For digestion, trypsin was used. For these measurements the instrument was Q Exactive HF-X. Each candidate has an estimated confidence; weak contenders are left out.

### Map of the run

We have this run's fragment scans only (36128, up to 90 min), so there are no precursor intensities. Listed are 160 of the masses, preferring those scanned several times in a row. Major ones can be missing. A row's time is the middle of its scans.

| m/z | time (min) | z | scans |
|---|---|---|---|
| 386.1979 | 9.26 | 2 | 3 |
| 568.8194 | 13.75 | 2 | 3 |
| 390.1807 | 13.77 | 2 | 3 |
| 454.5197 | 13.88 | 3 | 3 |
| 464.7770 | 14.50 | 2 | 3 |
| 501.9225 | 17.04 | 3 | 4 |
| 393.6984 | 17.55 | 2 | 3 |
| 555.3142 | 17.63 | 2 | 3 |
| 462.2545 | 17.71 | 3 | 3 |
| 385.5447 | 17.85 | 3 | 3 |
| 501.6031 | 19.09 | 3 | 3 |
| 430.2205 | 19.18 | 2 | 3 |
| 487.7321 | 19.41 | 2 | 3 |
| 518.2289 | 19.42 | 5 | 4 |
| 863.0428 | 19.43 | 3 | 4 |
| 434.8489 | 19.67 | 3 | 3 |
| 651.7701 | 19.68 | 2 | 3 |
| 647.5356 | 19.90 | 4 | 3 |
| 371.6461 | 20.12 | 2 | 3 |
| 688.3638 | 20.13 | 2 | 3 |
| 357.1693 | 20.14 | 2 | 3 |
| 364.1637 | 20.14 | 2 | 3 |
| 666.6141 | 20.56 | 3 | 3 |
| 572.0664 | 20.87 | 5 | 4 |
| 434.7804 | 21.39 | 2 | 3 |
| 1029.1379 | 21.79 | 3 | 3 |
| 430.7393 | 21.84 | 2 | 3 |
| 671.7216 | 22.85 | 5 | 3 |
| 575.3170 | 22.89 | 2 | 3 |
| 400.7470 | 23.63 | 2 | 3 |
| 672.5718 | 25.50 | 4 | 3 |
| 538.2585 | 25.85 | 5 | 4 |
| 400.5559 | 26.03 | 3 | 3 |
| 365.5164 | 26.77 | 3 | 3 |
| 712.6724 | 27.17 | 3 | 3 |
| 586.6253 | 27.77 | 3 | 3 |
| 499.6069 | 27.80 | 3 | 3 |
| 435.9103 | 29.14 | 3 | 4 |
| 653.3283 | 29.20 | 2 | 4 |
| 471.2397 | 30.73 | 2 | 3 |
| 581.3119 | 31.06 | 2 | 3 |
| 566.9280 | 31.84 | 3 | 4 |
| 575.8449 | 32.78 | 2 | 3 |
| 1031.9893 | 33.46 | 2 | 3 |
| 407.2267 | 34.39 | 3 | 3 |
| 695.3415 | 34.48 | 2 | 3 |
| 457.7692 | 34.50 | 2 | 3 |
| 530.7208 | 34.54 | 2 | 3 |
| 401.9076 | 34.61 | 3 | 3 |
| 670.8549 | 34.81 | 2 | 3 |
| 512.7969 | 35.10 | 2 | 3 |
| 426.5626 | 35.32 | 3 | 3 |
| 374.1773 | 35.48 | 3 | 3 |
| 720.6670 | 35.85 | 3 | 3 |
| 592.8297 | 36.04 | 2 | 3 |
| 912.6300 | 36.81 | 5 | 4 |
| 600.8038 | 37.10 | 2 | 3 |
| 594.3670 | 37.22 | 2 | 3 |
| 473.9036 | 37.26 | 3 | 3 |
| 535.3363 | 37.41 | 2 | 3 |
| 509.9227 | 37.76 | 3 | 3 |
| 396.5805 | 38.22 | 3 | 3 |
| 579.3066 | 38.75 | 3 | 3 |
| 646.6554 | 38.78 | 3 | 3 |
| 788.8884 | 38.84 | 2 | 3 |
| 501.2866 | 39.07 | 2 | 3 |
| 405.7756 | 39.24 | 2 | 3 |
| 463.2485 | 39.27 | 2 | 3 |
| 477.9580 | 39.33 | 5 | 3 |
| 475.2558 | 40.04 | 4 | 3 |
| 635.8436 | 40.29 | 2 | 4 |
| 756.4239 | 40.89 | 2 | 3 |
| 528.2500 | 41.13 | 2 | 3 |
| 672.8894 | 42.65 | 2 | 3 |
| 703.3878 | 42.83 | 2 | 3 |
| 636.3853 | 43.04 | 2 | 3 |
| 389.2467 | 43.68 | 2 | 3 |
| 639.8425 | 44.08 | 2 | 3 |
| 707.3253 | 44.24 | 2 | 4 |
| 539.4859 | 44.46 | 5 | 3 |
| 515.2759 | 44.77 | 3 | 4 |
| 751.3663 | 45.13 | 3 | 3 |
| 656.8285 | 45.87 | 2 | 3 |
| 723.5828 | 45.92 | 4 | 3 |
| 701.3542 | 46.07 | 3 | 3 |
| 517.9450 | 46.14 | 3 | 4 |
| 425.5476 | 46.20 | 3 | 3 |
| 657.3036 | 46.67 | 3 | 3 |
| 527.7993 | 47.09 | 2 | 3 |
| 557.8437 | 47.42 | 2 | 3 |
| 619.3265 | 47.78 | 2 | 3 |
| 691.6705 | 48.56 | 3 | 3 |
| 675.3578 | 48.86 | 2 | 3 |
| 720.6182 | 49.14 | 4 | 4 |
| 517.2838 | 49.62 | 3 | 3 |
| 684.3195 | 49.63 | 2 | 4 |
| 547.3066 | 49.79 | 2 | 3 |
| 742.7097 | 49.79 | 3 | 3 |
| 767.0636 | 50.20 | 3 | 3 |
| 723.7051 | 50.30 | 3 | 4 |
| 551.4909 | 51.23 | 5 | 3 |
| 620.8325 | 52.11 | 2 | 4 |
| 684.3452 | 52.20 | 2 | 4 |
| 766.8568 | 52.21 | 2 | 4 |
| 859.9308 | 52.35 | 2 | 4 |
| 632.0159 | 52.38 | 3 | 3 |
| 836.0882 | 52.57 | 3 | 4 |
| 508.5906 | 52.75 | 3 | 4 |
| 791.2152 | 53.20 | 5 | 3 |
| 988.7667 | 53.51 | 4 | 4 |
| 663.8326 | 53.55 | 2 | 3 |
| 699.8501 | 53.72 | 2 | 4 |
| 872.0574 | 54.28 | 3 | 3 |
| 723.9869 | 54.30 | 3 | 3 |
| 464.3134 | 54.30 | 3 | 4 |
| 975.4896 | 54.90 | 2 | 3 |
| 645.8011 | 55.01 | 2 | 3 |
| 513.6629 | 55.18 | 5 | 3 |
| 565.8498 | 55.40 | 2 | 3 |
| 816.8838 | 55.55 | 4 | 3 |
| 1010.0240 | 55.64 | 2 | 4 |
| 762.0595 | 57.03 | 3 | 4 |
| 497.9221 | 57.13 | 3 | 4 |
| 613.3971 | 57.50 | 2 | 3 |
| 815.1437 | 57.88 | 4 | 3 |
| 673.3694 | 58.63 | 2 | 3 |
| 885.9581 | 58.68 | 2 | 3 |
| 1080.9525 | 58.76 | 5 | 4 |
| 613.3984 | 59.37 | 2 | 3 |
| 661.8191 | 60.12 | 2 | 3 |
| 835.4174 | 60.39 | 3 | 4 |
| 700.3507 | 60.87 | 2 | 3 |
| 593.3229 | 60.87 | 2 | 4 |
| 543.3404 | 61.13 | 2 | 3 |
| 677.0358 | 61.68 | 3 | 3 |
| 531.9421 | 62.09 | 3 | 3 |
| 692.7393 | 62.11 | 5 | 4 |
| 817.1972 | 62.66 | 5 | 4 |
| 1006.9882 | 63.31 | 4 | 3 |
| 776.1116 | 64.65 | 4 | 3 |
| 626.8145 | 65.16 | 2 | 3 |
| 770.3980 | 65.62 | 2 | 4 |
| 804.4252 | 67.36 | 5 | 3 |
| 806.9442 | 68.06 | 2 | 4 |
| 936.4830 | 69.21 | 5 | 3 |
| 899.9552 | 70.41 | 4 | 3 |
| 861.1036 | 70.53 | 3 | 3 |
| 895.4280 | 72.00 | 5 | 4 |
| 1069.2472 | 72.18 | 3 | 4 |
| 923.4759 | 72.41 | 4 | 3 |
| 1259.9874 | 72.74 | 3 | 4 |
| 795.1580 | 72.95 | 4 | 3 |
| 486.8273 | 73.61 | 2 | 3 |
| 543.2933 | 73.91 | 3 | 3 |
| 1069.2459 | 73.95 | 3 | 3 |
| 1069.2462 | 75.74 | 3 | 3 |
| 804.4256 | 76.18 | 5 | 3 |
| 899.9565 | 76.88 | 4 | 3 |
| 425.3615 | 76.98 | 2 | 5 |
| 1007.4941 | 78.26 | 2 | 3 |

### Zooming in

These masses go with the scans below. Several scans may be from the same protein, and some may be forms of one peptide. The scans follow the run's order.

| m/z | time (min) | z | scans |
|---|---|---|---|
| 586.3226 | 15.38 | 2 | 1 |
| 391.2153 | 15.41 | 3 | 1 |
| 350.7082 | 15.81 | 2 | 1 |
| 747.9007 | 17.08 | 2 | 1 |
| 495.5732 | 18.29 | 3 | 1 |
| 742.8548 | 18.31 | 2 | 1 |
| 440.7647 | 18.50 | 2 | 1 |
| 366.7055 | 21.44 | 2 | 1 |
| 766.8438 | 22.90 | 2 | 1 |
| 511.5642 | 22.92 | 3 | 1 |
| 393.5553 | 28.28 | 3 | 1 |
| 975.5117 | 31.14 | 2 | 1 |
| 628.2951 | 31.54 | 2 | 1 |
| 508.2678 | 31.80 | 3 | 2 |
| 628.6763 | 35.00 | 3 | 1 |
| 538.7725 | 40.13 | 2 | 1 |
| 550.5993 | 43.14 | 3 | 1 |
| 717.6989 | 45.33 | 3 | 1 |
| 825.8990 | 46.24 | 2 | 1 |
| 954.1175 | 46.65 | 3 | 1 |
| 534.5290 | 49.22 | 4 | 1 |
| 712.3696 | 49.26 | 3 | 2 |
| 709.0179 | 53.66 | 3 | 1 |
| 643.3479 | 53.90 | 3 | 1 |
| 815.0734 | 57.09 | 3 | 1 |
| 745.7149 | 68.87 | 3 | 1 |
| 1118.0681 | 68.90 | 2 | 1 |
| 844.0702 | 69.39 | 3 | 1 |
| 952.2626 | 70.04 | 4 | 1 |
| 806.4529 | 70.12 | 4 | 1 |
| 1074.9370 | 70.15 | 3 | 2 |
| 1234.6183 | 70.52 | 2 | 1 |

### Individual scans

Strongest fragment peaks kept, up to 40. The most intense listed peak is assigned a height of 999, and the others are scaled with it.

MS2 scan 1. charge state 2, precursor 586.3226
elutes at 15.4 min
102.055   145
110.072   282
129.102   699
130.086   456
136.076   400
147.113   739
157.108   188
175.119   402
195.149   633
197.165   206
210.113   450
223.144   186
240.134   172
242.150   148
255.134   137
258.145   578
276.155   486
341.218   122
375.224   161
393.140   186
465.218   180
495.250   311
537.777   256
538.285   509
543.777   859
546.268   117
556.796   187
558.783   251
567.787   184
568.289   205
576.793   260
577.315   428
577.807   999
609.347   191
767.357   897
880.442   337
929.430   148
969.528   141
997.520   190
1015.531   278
Candidate peptides:
* RPQQVPGYAR, probable, 90%
Assignments: [(577.807, "p-NH3^2"), (577.315, "p-H2O^2"), (175.119, "y1"), (136.076, "Y immonium"), (1015.531, "y9"), (609.347, "b5"), (997.520, "b9"), (157.108, "y1-H2O"), (969.528, "a9"), (546.268, "y5-NH3")]

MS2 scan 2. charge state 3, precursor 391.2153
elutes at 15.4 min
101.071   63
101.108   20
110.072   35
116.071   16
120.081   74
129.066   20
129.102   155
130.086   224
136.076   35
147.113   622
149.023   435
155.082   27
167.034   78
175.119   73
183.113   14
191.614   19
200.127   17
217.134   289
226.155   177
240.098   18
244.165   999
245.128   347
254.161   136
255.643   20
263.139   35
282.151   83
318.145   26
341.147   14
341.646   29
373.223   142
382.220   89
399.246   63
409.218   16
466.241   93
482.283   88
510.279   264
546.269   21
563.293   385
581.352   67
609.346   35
Candidate peptides:
* RPQQVPGYAR, confident, 99%
Assignments: [(563.293, "y5"), (510.279, "b4"), (254.161, "b2"), (466.241, "y4"), (382.220, "b3"), (482.283, "a4"), (282.151, "y5^2"), (175.119, "y1"), (581.352, "a5"), (101.071, "Q immonium"), (609.346, "b5"), (136.076, "Y immonium"), (318.145, "internal PGY"), (546.269, "y5-NH3"), (255.643, "b4^2"), (191.614, "b3^2"), (409.218, "y3")]

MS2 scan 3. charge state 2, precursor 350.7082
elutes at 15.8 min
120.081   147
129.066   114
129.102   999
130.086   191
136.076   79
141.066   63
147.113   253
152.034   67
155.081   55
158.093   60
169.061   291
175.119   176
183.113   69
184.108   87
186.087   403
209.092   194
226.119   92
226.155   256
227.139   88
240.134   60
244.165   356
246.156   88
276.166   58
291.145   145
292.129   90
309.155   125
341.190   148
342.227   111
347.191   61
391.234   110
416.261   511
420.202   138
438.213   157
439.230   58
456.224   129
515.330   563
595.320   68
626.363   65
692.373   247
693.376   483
Candidate peptides:
* GQVGLAR, confident, 98%
Assignments: [(515.330, "y5"), (416.261, "y4"), (186.087, "b2"), (169.061, "b2-NH3"), (175.119, "y1"), (246.156, "y2"), (626.363, "y6-NH3"), (158.093, "a2")]

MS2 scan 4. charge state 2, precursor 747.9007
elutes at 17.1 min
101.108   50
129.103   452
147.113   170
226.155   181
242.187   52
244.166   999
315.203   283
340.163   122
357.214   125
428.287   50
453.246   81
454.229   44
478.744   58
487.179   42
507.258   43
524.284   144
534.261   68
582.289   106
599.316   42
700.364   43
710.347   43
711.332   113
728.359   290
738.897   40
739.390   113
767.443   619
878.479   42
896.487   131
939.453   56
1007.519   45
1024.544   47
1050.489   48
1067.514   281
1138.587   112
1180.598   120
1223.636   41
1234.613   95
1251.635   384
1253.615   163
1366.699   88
Candidate peptides:
* KLDNQEPGGQIAPK, confident, 99%
Assignments: [(244.166, "y2"), (767.443, "y8"), (129.103, "y1-H2O"), (1251.635, "b12"), (728.359, "b6"), (315.203, "y3"), (1067.514, "b10"), (226.155, "y2-H2O"), (147.113, "y1"), (1253.615, "y12"), (524.284, "internal PGGQIA"), (896.487, "y9"), (357.214, "b3"), (340.163, "internal PGGQ"), (1180.598, "b11"), (711.332, "b6-NH3"), (739.390, "p-NH3^2"), (1138.587, "y11"), (582.289, "b5-NH3"), (1234.613, "b12-NH3"), (1366.699, "y13"), (453.246, "b4-H2O"), (534.261, "b10^2"), (939.453, "b9"), (242.187, "b2"), (101.108, "a1"), (428.287, "y4"), (1050.489, "b10-NH3"), (1024.544, "y10"), (1007.519, "y10-NH3"), (454.229, "b4-NH3"), (710.347, "b6-H2O"), (700.364, "a6"), (878.479, "y9-H2O"), (487.179, "internal DNQE"), (599.316, "b5"), (1223.636, "a12"), (738.897, "p-H2O^2")]

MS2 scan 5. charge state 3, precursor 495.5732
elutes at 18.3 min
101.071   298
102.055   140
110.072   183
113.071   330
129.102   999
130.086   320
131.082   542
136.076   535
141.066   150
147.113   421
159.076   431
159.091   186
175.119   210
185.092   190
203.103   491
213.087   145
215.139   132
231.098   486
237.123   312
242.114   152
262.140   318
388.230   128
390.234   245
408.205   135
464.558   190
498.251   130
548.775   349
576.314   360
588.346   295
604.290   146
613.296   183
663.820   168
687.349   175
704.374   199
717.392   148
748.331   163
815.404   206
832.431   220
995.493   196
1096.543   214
Candidate peptides:
* GTTETYQQWKDK, confident, 99%
Assignments: [(129.102, "y1-H2O"), (131.082, "a2"), (136.076, "Y immonium"), (203.103, "internal TT"), (231.098, "internal TE"), (159.076, "b2"), (147.113, "y1"), (576.314, "y4"), (548.775, "y8^2"), (130.086, "y1-NH3"), (262.140, "y2"), (101.071, "Q immonium"), (390.234, "y3"), (832.431, "y6"), (1096.543, "y8"), (815.404, "y6-NH3"), (704.374, "y5"), (995.493, "y7"), (185.092, "internal TT-H2O"), (159.091, "W immonium"), (613.296, "y9^2"), (687.349, "y5-NH3"), (663.820, "y10^2"), (242.114, "b3-H2O"), (141.066, "b2-H2O"), (604.290, "y9-H2O^2"), (213.087, "internal TE-H2O"), (102.055, "E immonium"), (408.205, "y6-NH3^2"), (498.251, "y7^2")]

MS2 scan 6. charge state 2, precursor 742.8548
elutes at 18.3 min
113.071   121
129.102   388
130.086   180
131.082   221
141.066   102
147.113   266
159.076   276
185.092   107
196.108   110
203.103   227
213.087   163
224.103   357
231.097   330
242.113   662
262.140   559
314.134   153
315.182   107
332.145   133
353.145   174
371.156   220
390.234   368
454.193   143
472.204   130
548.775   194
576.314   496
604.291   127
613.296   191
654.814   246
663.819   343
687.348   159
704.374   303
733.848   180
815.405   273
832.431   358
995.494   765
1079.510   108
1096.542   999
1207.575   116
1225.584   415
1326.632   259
The same neutral mass as scan 5, in a different charge state and at about the same time. The peaks in common include scan 5's y4, y5, y6, y7, y8, y8^2, y9^2 and y10^2.
Candidate peptides:
* GTTETYQQWKDK, confident, 99%
Assignments: [(1096.542, "y8"), (995.494, "y7"), (242.113, "b3-H2O"), (262.140, "y2"), (576.314, "y4"), (1225.584, "y9"), (129.102, "y1-H2O"), (390.234, "y3"), (832.431, "y6"), (663.819, "y10^2"), (231.097, "internal TE"), (704.374, "y5"), (159.076, "b2"), (815.405, "y6-NH3"), (147.113, "y1"), (1326.632, "y10"), (654.814, "y10-H2O^2"), (203.103, "internal TT"), (131.082, "a2"), (371.156, "b4-H2O"), (548.775, "y8^2"), (613.296, "y9^2"), (130.086, "y1-NH3"), (733.848, "p-H2O^2"), (213.087, "internal TE-H2O"), (687.348, "y5-NH3"), (314.134, "internal TTE-H2O"), (332.145, "internal TTE"), (472.204, "b5-H2O"), (604.291, "y9-H2O^2"), (1207.575, "y9-H2O"), (1079.510, "y8-NH3"), (315.182, "internal WK"), (185.092, "internal TT-H2O"), (141.066, "b2-H2O")]

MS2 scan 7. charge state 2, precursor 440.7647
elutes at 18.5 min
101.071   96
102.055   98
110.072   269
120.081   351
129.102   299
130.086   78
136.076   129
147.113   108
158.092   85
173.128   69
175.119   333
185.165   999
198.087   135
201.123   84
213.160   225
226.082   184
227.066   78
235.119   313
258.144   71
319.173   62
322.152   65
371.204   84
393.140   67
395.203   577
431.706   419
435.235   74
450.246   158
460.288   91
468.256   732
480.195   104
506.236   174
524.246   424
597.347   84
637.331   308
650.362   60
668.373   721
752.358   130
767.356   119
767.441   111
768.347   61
Candidate peptides:
* LVSLPHSK, confident, 99%
Assignments: [(185.165, "a2"), (468.256, "y4"), (668.373, "y6"), (235.119, "internal PH"), (129.102, "y1-H2O"), (110.072, "H immonium"), (213.160, "b2"), (450.246, "y4-H2O"), (767.441, "y7"), (147.113, "y1"), (371.204, "y3"), (201.123, "internal SL"), (130.086, "y1-NH3"), (435.235, "internal SLPH"), (173.128, "internal SL-CO"), (322.152, "internal PHS"), (650.362, "y6-H2O")]

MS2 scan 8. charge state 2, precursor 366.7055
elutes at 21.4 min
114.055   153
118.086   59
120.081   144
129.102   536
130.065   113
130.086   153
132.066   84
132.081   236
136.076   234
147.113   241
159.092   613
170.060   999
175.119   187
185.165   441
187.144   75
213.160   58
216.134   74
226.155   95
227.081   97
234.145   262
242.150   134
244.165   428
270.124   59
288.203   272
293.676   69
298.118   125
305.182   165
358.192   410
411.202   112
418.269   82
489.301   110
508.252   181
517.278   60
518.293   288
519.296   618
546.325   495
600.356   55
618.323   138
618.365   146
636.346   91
Candidate peptides:
* WGALASK, confident, 99%
Assignments: [(159.092, "W immonium"), (129.102, "y1-H2O"), (546.325, "y6"), (358.192, "p-NH3^2"), (234.145, "y2"), (147.113, "y1"), (305.182, "y3"), (130.086, "y1-NH3"), (242.150, "internal GAL"), (489.301, "y5"), (418.269, "y4"), (216.134, "y2-H2O")]

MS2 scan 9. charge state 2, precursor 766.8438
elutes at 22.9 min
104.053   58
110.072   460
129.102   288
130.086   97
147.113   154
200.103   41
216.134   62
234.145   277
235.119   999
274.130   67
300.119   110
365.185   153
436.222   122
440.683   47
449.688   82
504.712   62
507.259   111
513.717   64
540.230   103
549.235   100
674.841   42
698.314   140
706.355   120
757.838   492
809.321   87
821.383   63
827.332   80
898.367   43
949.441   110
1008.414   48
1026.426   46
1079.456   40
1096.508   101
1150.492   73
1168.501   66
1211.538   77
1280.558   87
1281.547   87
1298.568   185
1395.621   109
Candidate peptides:
* HPSDFGADAQAAMSK, confident, 99%
Assignments: [(235.119, "b2"), (757.838, "p-H2O^2"), (110.072, "H immonium"), (129.102, "y1-H2O"), (234.145, "y2"), (1298.568, "y13"), (147.113, "y1"), (365.185, "y3"), (698.314, "y14^2"), (436.222, "y4"), (706.355, "y7"), (507.259, "y5"), (300.119, "internal PSD"), (949.441, "y10"), (1395.621, "y14"), (540.230, "b11-H2O^2"), (1096.508, "y11"), (549.235, "b11^2"), (130.086, "y1-NH3"), (809.321, "b8-H2O"), (1280.558, "y13-H2O"), (449.688, "b9^2"), (827.332, "b8"), (1211.538, "y12"), (1150.492, "b12-H2O"), (1168.501, "b12"), (513.717, "b10^2"), (821.383, "y8"), (216.134, "y2-H2O"), (504.712, "b10-H2O^2"), (104.053, "M immonium"), (1008.414, "b10-H2O"), (440.683, "b9-H2O^2"), (1026.426, "b10"), (898.367, "b9"), (200.103, "internal AQ"), (1079.456, "b11-H2O")]

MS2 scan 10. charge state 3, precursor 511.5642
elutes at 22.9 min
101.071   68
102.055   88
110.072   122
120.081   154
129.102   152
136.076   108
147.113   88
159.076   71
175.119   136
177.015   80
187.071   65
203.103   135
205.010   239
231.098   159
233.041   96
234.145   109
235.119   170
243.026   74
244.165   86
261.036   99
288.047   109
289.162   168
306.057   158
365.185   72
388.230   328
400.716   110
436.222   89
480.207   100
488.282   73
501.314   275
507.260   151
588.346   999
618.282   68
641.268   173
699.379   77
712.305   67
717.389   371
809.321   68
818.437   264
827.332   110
The same neutral mass as scan 9, in a different charge state and at about the same time. Shared peaks include that scan's b2, b8, y1, y2, y3, y4 and y5.
Candidate peptides:
* HPSDFGADAQAAMSK, confident, 99%
Assignments: [(641.268, "b6"), (235.119, "b2"), (120.081, "F immonium"), (129.102, "y1-H2O"), (507.260, "y5"), (110.072, "H immonium"), (827.332, "b8"), (234.145, "y2"), (436.222, "y4"), (147.113, "y1"), (365.185, "y3"), (101.071, "Q immonium"), (809.321, "b8-H2O"), (712.305, "b7")]

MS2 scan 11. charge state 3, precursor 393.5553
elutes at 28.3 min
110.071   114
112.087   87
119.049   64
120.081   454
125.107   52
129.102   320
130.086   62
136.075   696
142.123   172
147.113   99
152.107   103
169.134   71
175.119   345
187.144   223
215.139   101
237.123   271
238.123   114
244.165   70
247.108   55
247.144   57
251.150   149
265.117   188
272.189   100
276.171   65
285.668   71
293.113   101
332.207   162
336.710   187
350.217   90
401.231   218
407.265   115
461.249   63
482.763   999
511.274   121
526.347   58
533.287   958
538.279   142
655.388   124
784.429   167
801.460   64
Candidate peptides:
* LTYEEVLRR, confident, 99%
Assignments: [(482.763, "y7^2"), (533.287, "y8^2"), (136.075, "Y immonium"), (175.119, "y1"), (237.123, "internal TY-CO"), (187.144, "a2"), (401.231, "y6^2"), (265.117, "internal TY"), (336.710, "y5^2"), (784.429, "y6-NH3"), (655.388, "y5-NH3"), (215.139, "b2"), (293.113, "internal YE"), (272.189, "y4^2"), (112.087, "R-NH3 immonium"), (801.460, "y6"), (526.347, "y4-NH3"), (247.108, "internal TY-H2O")]

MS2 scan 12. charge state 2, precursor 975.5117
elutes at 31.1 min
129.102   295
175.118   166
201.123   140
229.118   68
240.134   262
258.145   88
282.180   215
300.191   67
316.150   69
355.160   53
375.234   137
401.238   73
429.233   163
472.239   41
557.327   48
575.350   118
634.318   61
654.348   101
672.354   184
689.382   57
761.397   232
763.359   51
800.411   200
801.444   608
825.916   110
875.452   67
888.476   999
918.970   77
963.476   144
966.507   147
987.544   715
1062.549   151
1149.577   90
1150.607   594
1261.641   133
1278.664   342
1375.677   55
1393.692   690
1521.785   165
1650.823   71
Candidate peptides:
* LSVEKDQYVSPETVTVR, confident, 99%
Assignments: [(888.476, "y8"), (987.544, "y9"), (1393.692, "y12"), (801.444, "y7"), (1150.607, "y10"), (1278.664, "y11"), (240.134, "internal EK-H2O"), (761.397, "y13^2"), (282.180, "b3-H2O"), (800.411, "b7"), (672.354, "b6"), (175.118, "y1"), (1521.785, "y13"), (429.233, "b4"), (1062.549, "b9"), (966.507, "p-H2O^2"), (963.476, "b8"), (201.123, "b2"), (375.234, "y3"), (1261.641, "y11-NH3"), (575.350, "y5"), (825.916, "y14^2"), (654.348, "b6-H2O"), (1149.577, "b10"), (258.145, "internal EK"), (918.970, "y16^2"), (401.238, "a4"), (1650.823, "y14"), (316.150, "internal SVE"), (229.118, "internal VE"), (875.452, "y15^2"), (300.191, "b3"), (1375.677, "b12"), (557.327, "b5"), (472.239, "internal VEKD")]

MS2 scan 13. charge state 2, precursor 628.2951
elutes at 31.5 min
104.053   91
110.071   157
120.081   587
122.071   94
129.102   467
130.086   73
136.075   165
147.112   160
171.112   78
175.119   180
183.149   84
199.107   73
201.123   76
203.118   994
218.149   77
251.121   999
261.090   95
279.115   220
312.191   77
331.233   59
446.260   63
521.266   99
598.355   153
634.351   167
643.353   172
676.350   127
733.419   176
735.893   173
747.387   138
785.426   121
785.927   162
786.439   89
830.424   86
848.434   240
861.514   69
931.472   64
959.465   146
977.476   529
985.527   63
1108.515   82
Candidate peptides:
* FMETATES[+27.9949]LAK, probable, 90%
Assignments: [(251.121, "a2"), (120.081, "F immonium"), (977.476, "y9"), (129.102, "y1-H2O"), (848.434, "y8"), (279.115, "b2"), (147.112, "y1"), (959.465, "y9-H2O"), (747.387, "y7"), (676.350, "y6"), (261.090, "internal ME"), (104.053, "M immonium"), (830.424, "y8-H2O"), (1108.515, "y10"), (218.149, "y2"), (201.123, "y2-NH3"), (130.086, "y1-NH3"), (446.260, "y4"), (331.233, "y3")]

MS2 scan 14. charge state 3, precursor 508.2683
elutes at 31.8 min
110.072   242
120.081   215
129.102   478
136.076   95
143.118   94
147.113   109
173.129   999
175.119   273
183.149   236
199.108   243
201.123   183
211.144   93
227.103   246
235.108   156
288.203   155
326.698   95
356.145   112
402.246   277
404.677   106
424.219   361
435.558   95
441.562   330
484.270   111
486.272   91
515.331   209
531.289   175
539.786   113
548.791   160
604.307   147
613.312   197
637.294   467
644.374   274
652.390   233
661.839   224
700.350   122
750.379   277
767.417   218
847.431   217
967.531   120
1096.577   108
Candidate peptides:
* SLPEETVDHIVQR, confident, 99%
Assignments: [(173.129, "a2"), (441.562, "y11^3"), (402.246, "y3"), (175.119, "y1"), (227.103, "internal PE"), (199.108, "internal PE-CO"), (110.072, "H immonium"), (183.149, "internal LP-CO"), (652.390, "y5"), (661.839, "y11^2"), (767.417, "y6"), (515.331, "y4"), (613.312, "y10^2"), (201.123, "b2"), (548.791, "y9^2"), (604.307, "y10-H2O^2"), (967.531, "y8"), (539.786, "y9-H2O^2"), (356.145, "internal PEE"), (484.270, "y8^2"), (1096.577, "y9"), (326.698, "y5^2"), (211.144, "internal LP")]

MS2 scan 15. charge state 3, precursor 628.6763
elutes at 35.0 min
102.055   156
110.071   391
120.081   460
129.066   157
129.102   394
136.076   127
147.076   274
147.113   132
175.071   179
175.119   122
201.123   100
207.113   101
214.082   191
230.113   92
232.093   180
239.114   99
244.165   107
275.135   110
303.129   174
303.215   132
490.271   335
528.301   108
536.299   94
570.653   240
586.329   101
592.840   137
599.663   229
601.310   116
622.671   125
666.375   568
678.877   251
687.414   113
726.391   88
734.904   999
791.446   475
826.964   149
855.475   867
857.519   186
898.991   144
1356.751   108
Candidate peptides:
* SSGALHFLGRVSRPLSAE, probable, 90%
Assignments: [(734.904, "y13^2"), (855.475, "y16^2"), (666.375, "y12^2"), (791.446, "y14^2"), (120.081, "F immonium"), (110.071, "H immonium"), (147.076, "a2"), (570.653, "y16^3"), (599.663, "y17^3"), (214.082, "b3-H2O"), (232.093, "b3"), (175.071, "b2"), (303.129, "b4"), (129.066, "internal GA"), (102.055, "E immonium"), (826.964, "y15^2"), (898.991, "y17^2"), (592.840, "y11^2"), (622.671, "p-H2O^3"), (275.135, "a4"), (201.123, "internal LS"), (536.299, "y10^2"), (726.391, "y13-NH3^2")]

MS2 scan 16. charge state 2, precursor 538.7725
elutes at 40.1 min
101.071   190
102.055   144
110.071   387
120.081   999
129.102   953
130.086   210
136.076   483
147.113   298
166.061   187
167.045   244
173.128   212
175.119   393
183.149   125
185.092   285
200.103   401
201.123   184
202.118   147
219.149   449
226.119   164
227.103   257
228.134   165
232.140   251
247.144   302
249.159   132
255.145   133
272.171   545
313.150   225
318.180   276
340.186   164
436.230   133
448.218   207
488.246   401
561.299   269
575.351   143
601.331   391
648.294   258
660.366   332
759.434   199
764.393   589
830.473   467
Candidate peptides:
* [+42.0106]-AAQYLSEPR, confident, 99%
Assignments: [(764.393, "y6"), (272.171, "y2"), (136.076, "Y immonium"), (488.246, "y4"), (175.119, "y1"), (601.331, "y5"), (185.092, "b2"), (313.150, "b3"), (101.071, "Q immonium"), (102.055, "E immonium"), (255.145, "y2-NH3")]

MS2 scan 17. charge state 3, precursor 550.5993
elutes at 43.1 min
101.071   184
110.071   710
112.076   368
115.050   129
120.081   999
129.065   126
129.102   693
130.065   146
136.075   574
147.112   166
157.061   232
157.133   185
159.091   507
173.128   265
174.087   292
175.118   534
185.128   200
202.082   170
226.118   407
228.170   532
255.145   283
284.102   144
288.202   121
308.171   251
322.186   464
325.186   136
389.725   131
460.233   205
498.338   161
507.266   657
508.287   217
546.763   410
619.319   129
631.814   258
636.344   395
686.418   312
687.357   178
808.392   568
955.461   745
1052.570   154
Candidate peptides:
* NSWGLHFGDQGYIR, confident, 99%
Assignments: [(120.081, "F immonium"), (955.461, "y8"), (110.071, "H immonium"), (136.075, "Y immonium"), (808.392, "y7"), (175.118, "y1"), (159.091, "W immonium"), (546.763, "y9^2"), (636.344, "y5"), (174.087, "a2"), (631.814, "y11^2"), (308.171, "internal GLH"), (508.287, "y4"), (101.071, "Q immonium"), (202.082, "b2"), (619.319, "y5-NH3"), (288.202, "y2")]

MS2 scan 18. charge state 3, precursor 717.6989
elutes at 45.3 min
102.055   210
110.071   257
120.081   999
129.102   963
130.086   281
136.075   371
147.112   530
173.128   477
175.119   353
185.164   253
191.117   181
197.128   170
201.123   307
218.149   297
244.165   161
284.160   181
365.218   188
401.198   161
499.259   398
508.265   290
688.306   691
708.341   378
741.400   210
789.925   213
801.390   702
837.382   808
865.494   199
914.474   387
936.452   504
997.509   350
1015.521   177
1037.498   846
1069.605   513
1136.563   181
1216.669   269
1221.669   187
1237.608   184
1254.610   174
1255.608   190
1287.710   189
Candidate peptides:
* M[+15.9949]RPATDILTVTVENSQGFR, confident, 99%
Assignments: [(120.081, "F immonium"), (1037.498, "y9"), (837.382, "y7"), (801.390, "b7"), (688.306, "b6"), (936.452, "y8"), (173.128, "internal TV-CO"), (499.259, "b9-H2O^2"), (914.474, "b8"), (708.341, "y6"), (175.119, "y1"), (997.509, "b9-H2O"), (201.123, "internal TV"), (508.265, "b9^2"), (102.055, "E immonium"), (1237.608, "y11"), (1136.563, "y10"), (1015.521, "b9"), (401.198, "b3")]

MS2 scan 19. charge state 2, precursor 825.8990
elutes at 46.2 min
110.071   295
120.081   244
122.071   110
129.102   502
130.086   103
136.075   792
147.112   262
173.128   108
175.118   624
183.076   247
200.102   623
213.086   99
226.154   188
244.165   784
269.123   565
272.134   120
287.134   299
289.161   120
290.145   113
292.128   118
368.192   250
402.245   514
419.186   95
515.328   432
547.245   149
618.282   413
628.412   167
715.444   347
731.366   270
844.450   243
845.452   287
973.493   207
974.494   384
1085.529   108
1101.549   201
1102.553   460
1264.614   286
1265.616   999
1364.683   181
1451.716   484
Candidate peptides:
* AQSVYQ[+0.9840]ELLAQEDR, probable, 95%
Assignments: [(136.075, "Y immonium"), (175.118, "y1"), (200.102, "b2"), (269.123, "b3-H2O"), (618.282, "y5"), (287.134, "b3"), (731.366, "y6"), (368.192, "b4-H2O"), (183.076, "b2-NH3"), (844.450, "y7"), (973.493, "y8"), (547.245, "y4"), (272.134, "y2-H2O"), (290.145, "y2"), (419.186, "y3")]

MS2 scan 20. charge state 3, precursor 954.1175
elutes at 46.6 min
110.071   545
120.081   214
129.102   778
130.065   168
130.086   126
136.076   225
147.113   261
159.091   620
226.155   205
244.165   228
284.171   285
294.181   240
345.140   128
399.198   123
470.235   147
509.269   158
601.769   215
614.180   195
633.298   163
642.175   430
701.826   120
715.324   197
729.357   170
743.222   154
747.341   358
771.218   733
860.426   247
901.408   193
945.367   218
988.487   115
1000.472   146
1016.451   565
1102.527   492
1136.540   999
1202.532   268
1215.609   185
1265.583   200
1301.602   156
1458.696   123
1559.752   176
Candidate peptides:
* VSDPKSSEADWVTDQLNQINYADHK, confident, 99%
Assignments: [(129.102, "y1-H2O"), (159.091, "W immonium"), (1016.451, "b10"), (110.071, "H immonium"), (1102.527, "y9"), (747.341, "y6"), (284.171, "y2"), (1202.532, "b11"), (147.113, "y1"), (860.426, "y7"), (136.076, "Y immonium"), (601.769, "b11^2"), (226.155, "internal PK"), (1215.609, "y10"), (1559.752, "y13"), (633.298, "y5"), (509.269, "b5-H2O"), (1301.602, "b12"), (470.235, "y4"), (345.140, "internal TDQ"), (130.086, "y1-NH3"), (1458.696, "y12"), (399.198, "y3"), (701.826, "b13^2"), (988.487, "y8")]

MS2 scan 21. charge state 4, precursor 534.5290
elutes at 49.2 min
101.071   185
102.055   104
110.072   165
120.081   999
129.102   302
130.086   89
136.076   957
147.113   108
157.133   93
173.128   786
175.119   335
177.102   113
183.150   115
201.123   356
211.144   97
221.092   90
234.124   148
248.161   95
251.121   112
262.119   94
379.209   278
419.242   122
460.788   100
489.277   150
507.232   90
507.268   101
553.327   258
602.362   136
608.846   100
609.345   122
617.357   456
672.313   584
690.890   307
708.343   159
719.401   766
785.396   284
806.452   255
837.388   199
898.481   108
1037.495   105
Relative to scan 18, the neutral mass is about 15.99 Da lighter. The peaks in common include that scan's y1, y6, y7 and y9. Shifted by that mass: scan 18's b6 to 672.313, b7 to 785.396, b8 to 898.481.
Candidate peptides:
* MRPATDILTVTVENSQGFR, confident, 99%
Assignments: [(120.081, "F immonium"), (672.313, "b6"), (175.119, "y1"), (785.396, "b7"), (379.209, "y3"), (837.388, "y7"), (101.071, "Q immonium"), (708.343, "y6"), (898.481, "b8"), (1037.495, "y9"), (102.055, "E immonium"), (507.268, "y4")]

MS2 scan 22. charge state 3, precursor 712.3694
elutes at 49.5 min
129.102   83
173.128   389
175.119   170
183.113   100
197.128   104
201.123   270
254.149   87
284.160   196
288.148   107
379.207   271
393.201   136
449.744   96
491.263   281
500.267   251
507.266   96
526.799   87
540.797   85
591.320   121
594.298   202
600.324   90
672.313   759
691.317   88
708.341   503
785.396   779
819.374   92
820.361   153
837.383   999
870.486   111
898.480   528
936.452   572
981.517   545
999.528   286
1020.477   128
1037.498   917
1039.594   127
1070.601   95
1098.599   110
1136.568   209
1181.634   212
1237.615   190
Same neutral mass as scan 21, at another charge and at about the same time. The peaks in common include that scan's b7, b8, y1, y3, y4, y6, y7 and y9.
Candidate peptides:
* MRPATDILTVTVENSQGFR, confident, 99%
Assignments: [(837.383, "y7"), (1037.498, "y9"), (785.396, "b7"), (672.313, "b6"), (936.452, "y8"), (981.517, "b9-H2O"), (898.480, "b8"), (708.341, "y6"), (173.128, "internal TV-CO"), (999.528, "b9"), (491.263, "b9-H2O^2"), (379.207, "y3"), (201.123, "internal TV"), (500.267, "b9^2"), (1181.634, "b11-H2O"), (1136.568, "y10"), (594.298, "y5"), (1237.615, "y11"), (175.119, "y1"), (820.361, "y7-NH3"), (393.201, "b7^2"), (1020.477, "y9-NH3"), (591.320, "b11-H2O^2"), (870.486, "a8"), (1098.599, "b10"), (288.148, "b2"), (183.113, "internal TV-H2O"), (449.744, "b8^2"), (507.266, "y4"), (1070.601, "a10"), (819.374, "y7-H2O"), (600.324, "b11^2"), (691.317, "y6-NH3"), (540.797, "b10-H2O^2")]

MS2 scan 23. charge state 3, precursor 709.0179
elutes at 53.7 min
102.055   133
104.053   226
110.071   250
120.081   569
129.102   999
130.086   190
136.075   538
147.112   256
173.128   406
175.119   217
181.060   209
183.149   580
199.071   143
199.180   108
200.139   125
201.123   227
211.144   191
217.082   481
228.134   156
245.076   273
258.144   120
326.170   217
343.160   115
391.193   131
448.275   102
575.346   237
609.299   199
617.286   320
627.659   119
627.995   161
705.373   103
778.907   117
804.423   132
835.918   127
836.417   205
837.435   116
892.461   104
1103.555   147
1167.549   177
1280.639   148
Candidate peptides:
* DEPIDFKINTDEIM[+15.9949]TSLK, probable, 90%
Assignments: [(129.102, "y1-H2O"), (120.081, "F immonium"), (217.082, "a2"), (245.076, "b2"), (147.112, "y1"), (104.053, "M immonium"), (326.170, "internal PID"), (836.417, "y14^2 isotope"), (130.086, "y1-NH3"), (1167.549, "y10"), (627.995, "y16^3 isotope"), (1280.639, "y11"), (1103.555, "y10-CH4SO"), (102.055, "E immonium"), (391.193, "internal DFK"), (835.918, "y14^2"), (627.659, "y16^3"), (837.435, "y7"), (892.461, "y15^2"), (448.275, "y4")]

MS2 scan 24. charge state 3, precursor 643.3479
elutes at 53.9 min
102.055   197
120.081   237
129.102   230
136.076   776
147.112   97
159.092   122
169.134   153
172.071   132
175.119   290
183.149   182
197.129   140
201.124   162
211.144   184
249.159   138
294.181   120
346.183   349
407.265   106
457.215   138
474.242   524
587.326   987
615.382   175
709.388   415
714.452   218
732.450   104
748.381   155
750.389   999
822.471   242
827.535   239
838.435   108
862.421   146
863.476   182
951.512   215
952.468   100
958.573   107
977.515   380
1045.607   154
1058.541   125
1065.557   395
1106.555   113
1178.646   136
Candidate peptides:
* IPPVSTNLENLYLQGNR, confident, 98%
Assignments: [(750.389, "y6"), (587.326, "y5"), (136.076, "Y immonium"), (474.242, "y4"), (709.388, "b7"), (1065.557, "b10"), (977.515, "y8"), (346.183, "y3"), (175.119, "y1"), (822.471, "b8"), (951.512, "b9"), (102.055, "E immonium"), (211.144, "b2"), (863.476, "y7"), (183.149, "a2"), (169.134, "internal PV-CO"), (197.129, "internal PV"), (457.215, "y4-NH3"), (1178.646, "b11"), (172.071, "internal GN"), (294.181, "internal PPV"), (1106.555, "y9"), (407.265, "b4")]

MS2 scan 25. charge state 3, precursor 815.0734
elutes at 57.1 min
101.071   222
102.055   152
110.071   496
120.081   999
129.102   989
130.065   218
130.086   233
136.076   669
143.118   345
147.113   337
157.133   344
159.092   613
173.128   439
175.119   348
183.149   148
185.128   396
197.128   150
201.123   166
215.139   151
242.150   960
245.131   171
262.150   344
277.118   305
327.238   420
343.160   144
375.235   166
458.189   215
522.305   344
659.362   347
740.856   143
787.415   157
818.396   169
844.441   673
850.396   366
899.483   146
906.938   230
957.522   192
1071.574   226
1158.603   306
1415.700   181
Candidate peptides:
* IAGIFELGYSSM[+15.9949]SNIGQHFISR, confident, 99%
Assignments: [(120.081, "F immonium"), (242.150, "b3"), (844.441, "y7"), (136.076, "Y immonium"), (110.071, "H immonium"), (173.128, "internal IS-CO"), (185.128, "b2"), (850.396, "y15^2"), (175.119, "y1"), (659.362, "y5"), (262.150, "y2"), (157.133, "a2"), (522.305, "y4"), (1158.603, "y10"), (277.118, "internal FE"), (906.938, "y16^2"), (1071.574, "y9"), (101.071, "Q immonium"), (957.522, "y8"), (1415.700, "y13-CH4SO"), (818.396, "y15-CH4SO^2"), (375.235, "y3"), (201.123, "internal IS"), (787.415, "y6"), (102.055, "E immonium")]

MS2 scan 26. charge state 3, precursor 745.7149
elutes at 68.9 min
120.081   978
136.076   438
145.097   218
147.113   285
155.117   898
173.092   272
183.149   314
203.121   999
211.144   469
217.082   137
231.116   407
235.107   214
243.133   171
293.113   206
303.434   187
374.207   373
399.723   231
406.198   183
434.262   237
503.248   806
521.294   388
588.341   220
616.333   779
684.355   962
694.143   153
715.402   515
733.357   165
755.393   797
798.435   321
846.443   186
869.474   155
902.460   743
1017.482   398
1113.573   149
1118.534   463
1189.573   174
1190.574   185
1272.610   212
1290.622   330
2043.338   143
Candidate peptides:
* VMPLYELVTATDFAYSSTVK, confident, 99%
Assignments: [(203.121, "a2"), (120.081, "F immonium"), (684.355, "y6"), (503.248, "internal PLYE"), (755.393, "y7"), (616.333, "internal PLYEL"), (902.460, "y8"), (715.402, "internal PLYELV"), (211.144, "internal PL"), (1118.534, "y10"), (136.076, "Y immonium"), (231.116, "b2"), (1017.482, "y9"), (521.294, "y5"), (374.207, "internal PLY"), (1290.622, "y12"), (183.149, "internal PL-CO"), (147.113, "y1"), (173.092, "internal TA"), (434.262, "y4"), (145.097, "internal TA-CO"), (235.107, "internal AY"), (1272.610, "y12-H2O"), (293.113, "internal YE"), (846.443, "b7"), (1190.574, "y11 isotope"), (406.198, "internal LYE"), (1189.573, "y11"), (243.133, "internal EL"), (733.357, "b6"), (217.082, "internal TD")]

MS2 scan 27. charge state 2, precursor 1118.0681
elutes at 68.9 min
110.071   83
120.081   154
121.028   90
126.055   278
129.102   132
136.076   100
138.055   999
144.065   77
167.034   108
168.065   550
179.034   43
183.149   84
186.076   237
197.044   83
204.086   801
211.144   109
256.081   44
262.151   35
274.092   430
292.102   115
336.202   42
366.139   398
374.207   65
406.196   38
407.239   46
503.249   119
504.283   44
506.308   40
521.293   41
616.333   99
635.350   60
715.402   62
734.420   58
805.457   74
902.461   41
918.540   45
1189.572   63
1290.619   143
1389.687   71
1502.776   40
Same neutral mass as scan 26, at another charge and at about the same time. The peaks in common include scan 26's y5, y8, y11 and y12.
Candidate peptides:
* VMPLYELVTATDFAYSSTVK, probable, 90%
Assignments: [(120.081, "F immonium"), (1290.619, "y12"), (129.102, "y1-H2O"), (136.076, "Y immonium"), (1389.687, "y13"), (1189.572, "y11"), (902.461, "y8"), (521.293, "y5"), (1502.776, "y14")]

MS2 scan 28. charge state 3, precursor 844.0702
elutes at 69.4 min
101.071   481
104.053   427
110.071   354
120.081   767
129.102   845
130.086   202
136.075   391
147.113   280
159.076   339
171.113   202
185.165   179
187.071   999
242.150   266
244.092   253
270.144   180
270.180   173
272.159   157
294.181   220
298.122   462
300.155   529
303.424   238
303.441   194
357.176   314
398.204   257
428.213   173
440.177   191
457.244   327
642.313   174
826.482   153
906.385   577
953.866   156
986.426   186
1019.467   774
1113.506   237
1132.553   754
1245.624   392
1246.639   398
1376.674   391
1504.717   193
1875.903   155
Candidate peptides:
* DALQDVDPATQMLLLNC[+119.0041]LYFK, probable, 85%
* anything else, unlikely, 15%
Assignments: [(187.071, "b2"), (129.102, "y1-H2O"), (1019.467, "y7"), (120.081, "F immonium"), (1132.553, "y8"), (906.385, "y6"), (300.155, "b3"), (101.071, "Q immonium"), (104.053, "M immonium"), (1245.624, "y9"), (1376.674, "y10"), (136.075, "Y immonium"), (159.076, "a2"), (457.244, "y3"), (357.176, "internal LQD"), (147.113, "y1"), (242.150, "internal LQ"), (398.204, "internal PATQ"), (244.092, "internal QD"), (294.181, "y2"), (130.086, "y1-NH3"), (270.144, "internal PAT"), (642.313, "b6"), (428.213, "b4"), (272.159, "a3")]

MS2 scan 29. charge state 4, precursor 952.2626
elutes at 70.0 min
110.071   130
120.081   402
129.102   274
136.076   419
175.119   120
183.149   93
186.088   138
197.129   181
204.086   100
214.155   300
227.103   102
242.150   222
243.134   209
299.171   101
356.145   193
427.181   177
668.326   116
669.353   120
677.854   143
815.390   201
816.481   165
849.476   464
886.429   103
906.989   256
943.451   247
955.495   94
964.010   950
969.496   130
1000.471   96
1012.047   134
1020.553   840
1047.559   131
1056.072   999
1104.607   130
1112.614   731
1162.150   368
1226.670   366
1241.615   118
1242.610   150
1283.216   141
Candidate peptides:
* QLPEEAFAGLGQLEVLALNDNQLQELRPGGFLGLR, probable, 90%
Assignments: [(1056.072, "y19^2"), (964.010, "y17^2"), (1020.553, "y18^2"), (1112.614, "y20^2"), (849.476, "y15^2"), (120.081, "F immonium"), (1162.150, "y21^2"), (1226.670, "y22^2"), (214.155, "a2"), (906.989, "y16^2"), (943.451, "b9"), (242.150, "b2"), (243.134, "internal LE"), (815.390, "b7"), (356.145, "internal PEE"), (427.181, "internal PEEA"), (1242.610, "b12 isotope"), (1283.216, "y23^2"), (186.088, "internal GQ"), (1012.047, "y18-NH3^2"), (1047.559, "y19-NH3^2"), (175.119, "y1"), (1241.615, "b12"), (668.326, "b6"), (886.429, "b8"), (227.103, "internal PE"), (299.171, "internal LGQ"), (955.495, "y17-NH3^2")]

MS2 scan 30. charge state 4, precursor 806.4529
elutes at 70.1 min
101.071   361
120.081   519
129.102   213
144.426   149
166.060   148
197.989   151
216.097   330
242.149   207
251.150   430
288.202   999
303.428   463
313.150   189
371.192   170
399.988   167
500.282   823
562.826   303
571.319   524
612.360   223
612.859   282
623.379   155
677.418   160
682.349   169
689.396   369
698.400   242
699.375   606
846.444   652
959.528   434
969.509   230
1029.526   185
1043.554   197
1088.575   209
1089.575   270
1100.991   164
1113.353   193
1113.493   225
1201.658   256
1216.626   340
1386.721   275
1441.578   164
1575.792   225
Candidate peptides:
* LHLKYQLDLVATLSQLGLQELFQAPDLR, probable, 90%
Assignments: [(288.202, "y2"), (500.282, "y4"), (846.444, "y7"), (699.375, "y6"), (571.319, "y5"), (120.081, "F immonium"), (959.528, "y8"), (251.150, "b2"), (689.396, "b12-H2O^2"), (101.071, "Q immonium"), (1216.626, "y10"), (216.097, "internal SQ"), (562.826, "b9^2"), (612.859, "b10^2 isotope"), (1386.721, "y12"), (1089.575, "y9 isotope"), (698.400, "b12^2"), (612.360, "b10^2"), (1088.575, "y9"), (242.149, "internal QL"), (371.192, "internal LQE"), (682.349, "y6-NH3")]

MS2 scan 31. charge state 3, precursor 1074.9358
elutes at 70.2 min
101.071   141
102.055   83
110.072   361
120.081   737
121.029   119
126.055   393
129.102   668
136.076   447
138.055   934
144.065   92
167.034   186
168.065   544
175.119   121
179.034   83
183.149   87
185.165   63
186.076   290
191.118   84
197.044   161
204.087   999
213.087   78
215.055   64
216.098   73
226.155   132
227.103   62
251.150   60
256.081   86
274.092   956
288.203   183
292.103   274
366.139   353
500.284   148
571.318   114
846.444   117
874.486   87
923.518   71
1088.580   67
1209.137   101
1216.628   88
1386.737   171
The same neutral mass as scan 30, in a different charge state and at about the same time. Shared peaks include that scan's b2, y2, y4, y5, y7, y9, y10 and y12.
Candidate peptides:
* LHLKYQLDLVATLSQLGLQELFQAPDLR, probable, 90%
Assignments: [(120.081, "F immonium"), (136.076, "Y immonium"), (110.072, "H immonium"), (288.203, "y2"), (1386.737, "y12"), (500.284, "y4"), (101.071, "Q immonium"), (175.119, "y1"), (846.444, "y7"), (571.318, "y5"), (1216.628, "y10"), (102.055, "E immonium"), (1088.580, "y9"), (251.150, "b2")]

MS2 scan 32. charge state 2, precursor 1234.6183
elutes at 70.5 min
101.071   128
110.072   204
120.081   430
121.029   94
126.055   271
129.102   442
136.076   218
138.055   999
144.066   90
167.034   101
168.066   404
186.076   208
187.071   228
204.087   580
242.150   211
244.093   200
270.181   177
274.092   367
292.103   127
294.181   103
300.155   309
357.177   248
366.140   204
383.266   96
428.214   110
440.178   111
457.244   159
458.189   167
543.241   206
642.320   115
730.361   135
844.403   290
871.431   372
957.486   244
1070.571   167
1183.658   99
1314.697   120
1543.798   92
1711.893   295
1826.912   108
Relative to scan 28, this peptide measures about 61.97 Da lighter. Shared peaks include scan 28's b2, b3, b4, y2 and y3. Moved by the same mass: that scan's y6 to 844.403, y7 to 957.486, y8 to 1070.571, y9 to 1183.658, y10 to 1314.697.
Candidate peptides:
* DALQDVDPATQMLLLNC[+57.0215]LYFK, confident, 99%
Assignments: [(129.102, "y1-H2O"), (120.081, "F immonium"), (300.155, "b3"), (1711.893, "y14"), (844.403, "y6"), (357.177, "internal LQD"), (957.486, "y7"), (187.071, "b2"), (136.076, "Y immonium"), (543.241, "b5"), (1070.571, "y8"), (458.189, "internal QDVD"), (457.244, "y3"), (730.361, "y5"), (101.071, "Q immonium"), (1314.697, "y10"), (428.214, "b4"), (1826.912, "y15"), (294.181, "y2"), (1183.658, "y9"), (1543.798, "y12")]

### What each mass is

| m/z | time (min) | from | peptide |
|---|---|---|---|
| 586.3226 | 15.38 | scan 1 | RPQQVPGYAR |
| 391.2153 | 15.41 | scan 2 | RPQQVPGYAR |
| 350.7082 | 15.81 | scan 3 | GQVGLAR |
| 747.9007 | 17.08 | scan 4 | KLDNQEPGGQIAPK |
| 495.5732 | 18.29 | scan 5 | GTTETYQQWKDK |
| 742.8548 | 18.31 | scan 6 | GTTETYQQWKDK |
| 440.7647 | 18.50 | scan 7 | LVSLPHSK |
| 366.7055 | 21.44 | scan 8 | WGALASK |
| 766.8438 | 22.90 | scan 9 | HPSDFGADAQAAMSK |
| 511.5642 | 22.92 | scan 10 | HPSDFGADAQAAMSK |
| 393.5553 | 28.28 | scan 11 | LTYEEVLRR |
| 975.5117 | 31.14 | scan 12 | LSVEKDQYVSPETVTVR |
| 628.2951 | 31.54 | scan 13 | FMETATES[+27.9949]LAK |
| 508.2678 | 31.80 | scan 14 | SLPEETVDHIVQR |
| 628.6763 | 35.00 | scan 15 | SSGALHFLGRVSRPLSAE |
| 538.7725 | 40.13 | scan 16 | [+42.0106]-AAQYLSEPR |
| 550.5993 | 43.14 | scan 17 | NSWGLHFGDQGYIR |
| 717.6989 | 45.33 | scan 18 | M[+15.9949]RPATDILTVTVENSQGFR |
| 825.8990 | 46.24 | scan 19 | AQSVYQ[+0.9840]ELLAQEDR |
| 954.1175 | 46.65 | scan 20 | VSDPKSSEADWVTDQLNQINYADHK |
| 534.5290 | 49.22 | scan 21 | MRPATDILTVTVENSQGFR |
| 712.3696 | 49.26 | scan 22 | MRPATDILTVTVENSQGFR |
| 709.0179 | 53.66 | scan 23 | DEPIDFKINTDEIM[+15.9949]TSLK |
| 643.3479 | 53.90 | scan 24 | IPPVSTNLENLYLQGNR |
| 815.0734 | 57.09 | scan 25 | IAGIFELGYSSM[+15.9949]SNIGQHFISR |
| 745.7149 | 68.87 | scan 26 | VMPLYELVTATDFAYSSTVK |
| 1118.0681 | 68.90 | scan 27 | VMPLYELVTATDFAYSSTVK |
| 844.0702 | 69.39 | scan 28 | DALQDVDPATQMLLLNC[+119.0041]LYFK |
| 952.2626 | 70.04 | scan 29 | QLPEEAFAGLGQLEVLALNDNQLQELRPGGFLGLR |
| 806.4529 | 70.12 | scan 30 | LHLKYQLDLVATLSQLGLQELFQAPDLR |
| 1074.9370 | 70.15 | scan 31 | LHLKYQLDLVATLSQLGLQELFQAPDLR |
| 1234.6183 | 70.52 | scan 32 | DALQDVDPATQMLLLNC[+57.0215]LYFK |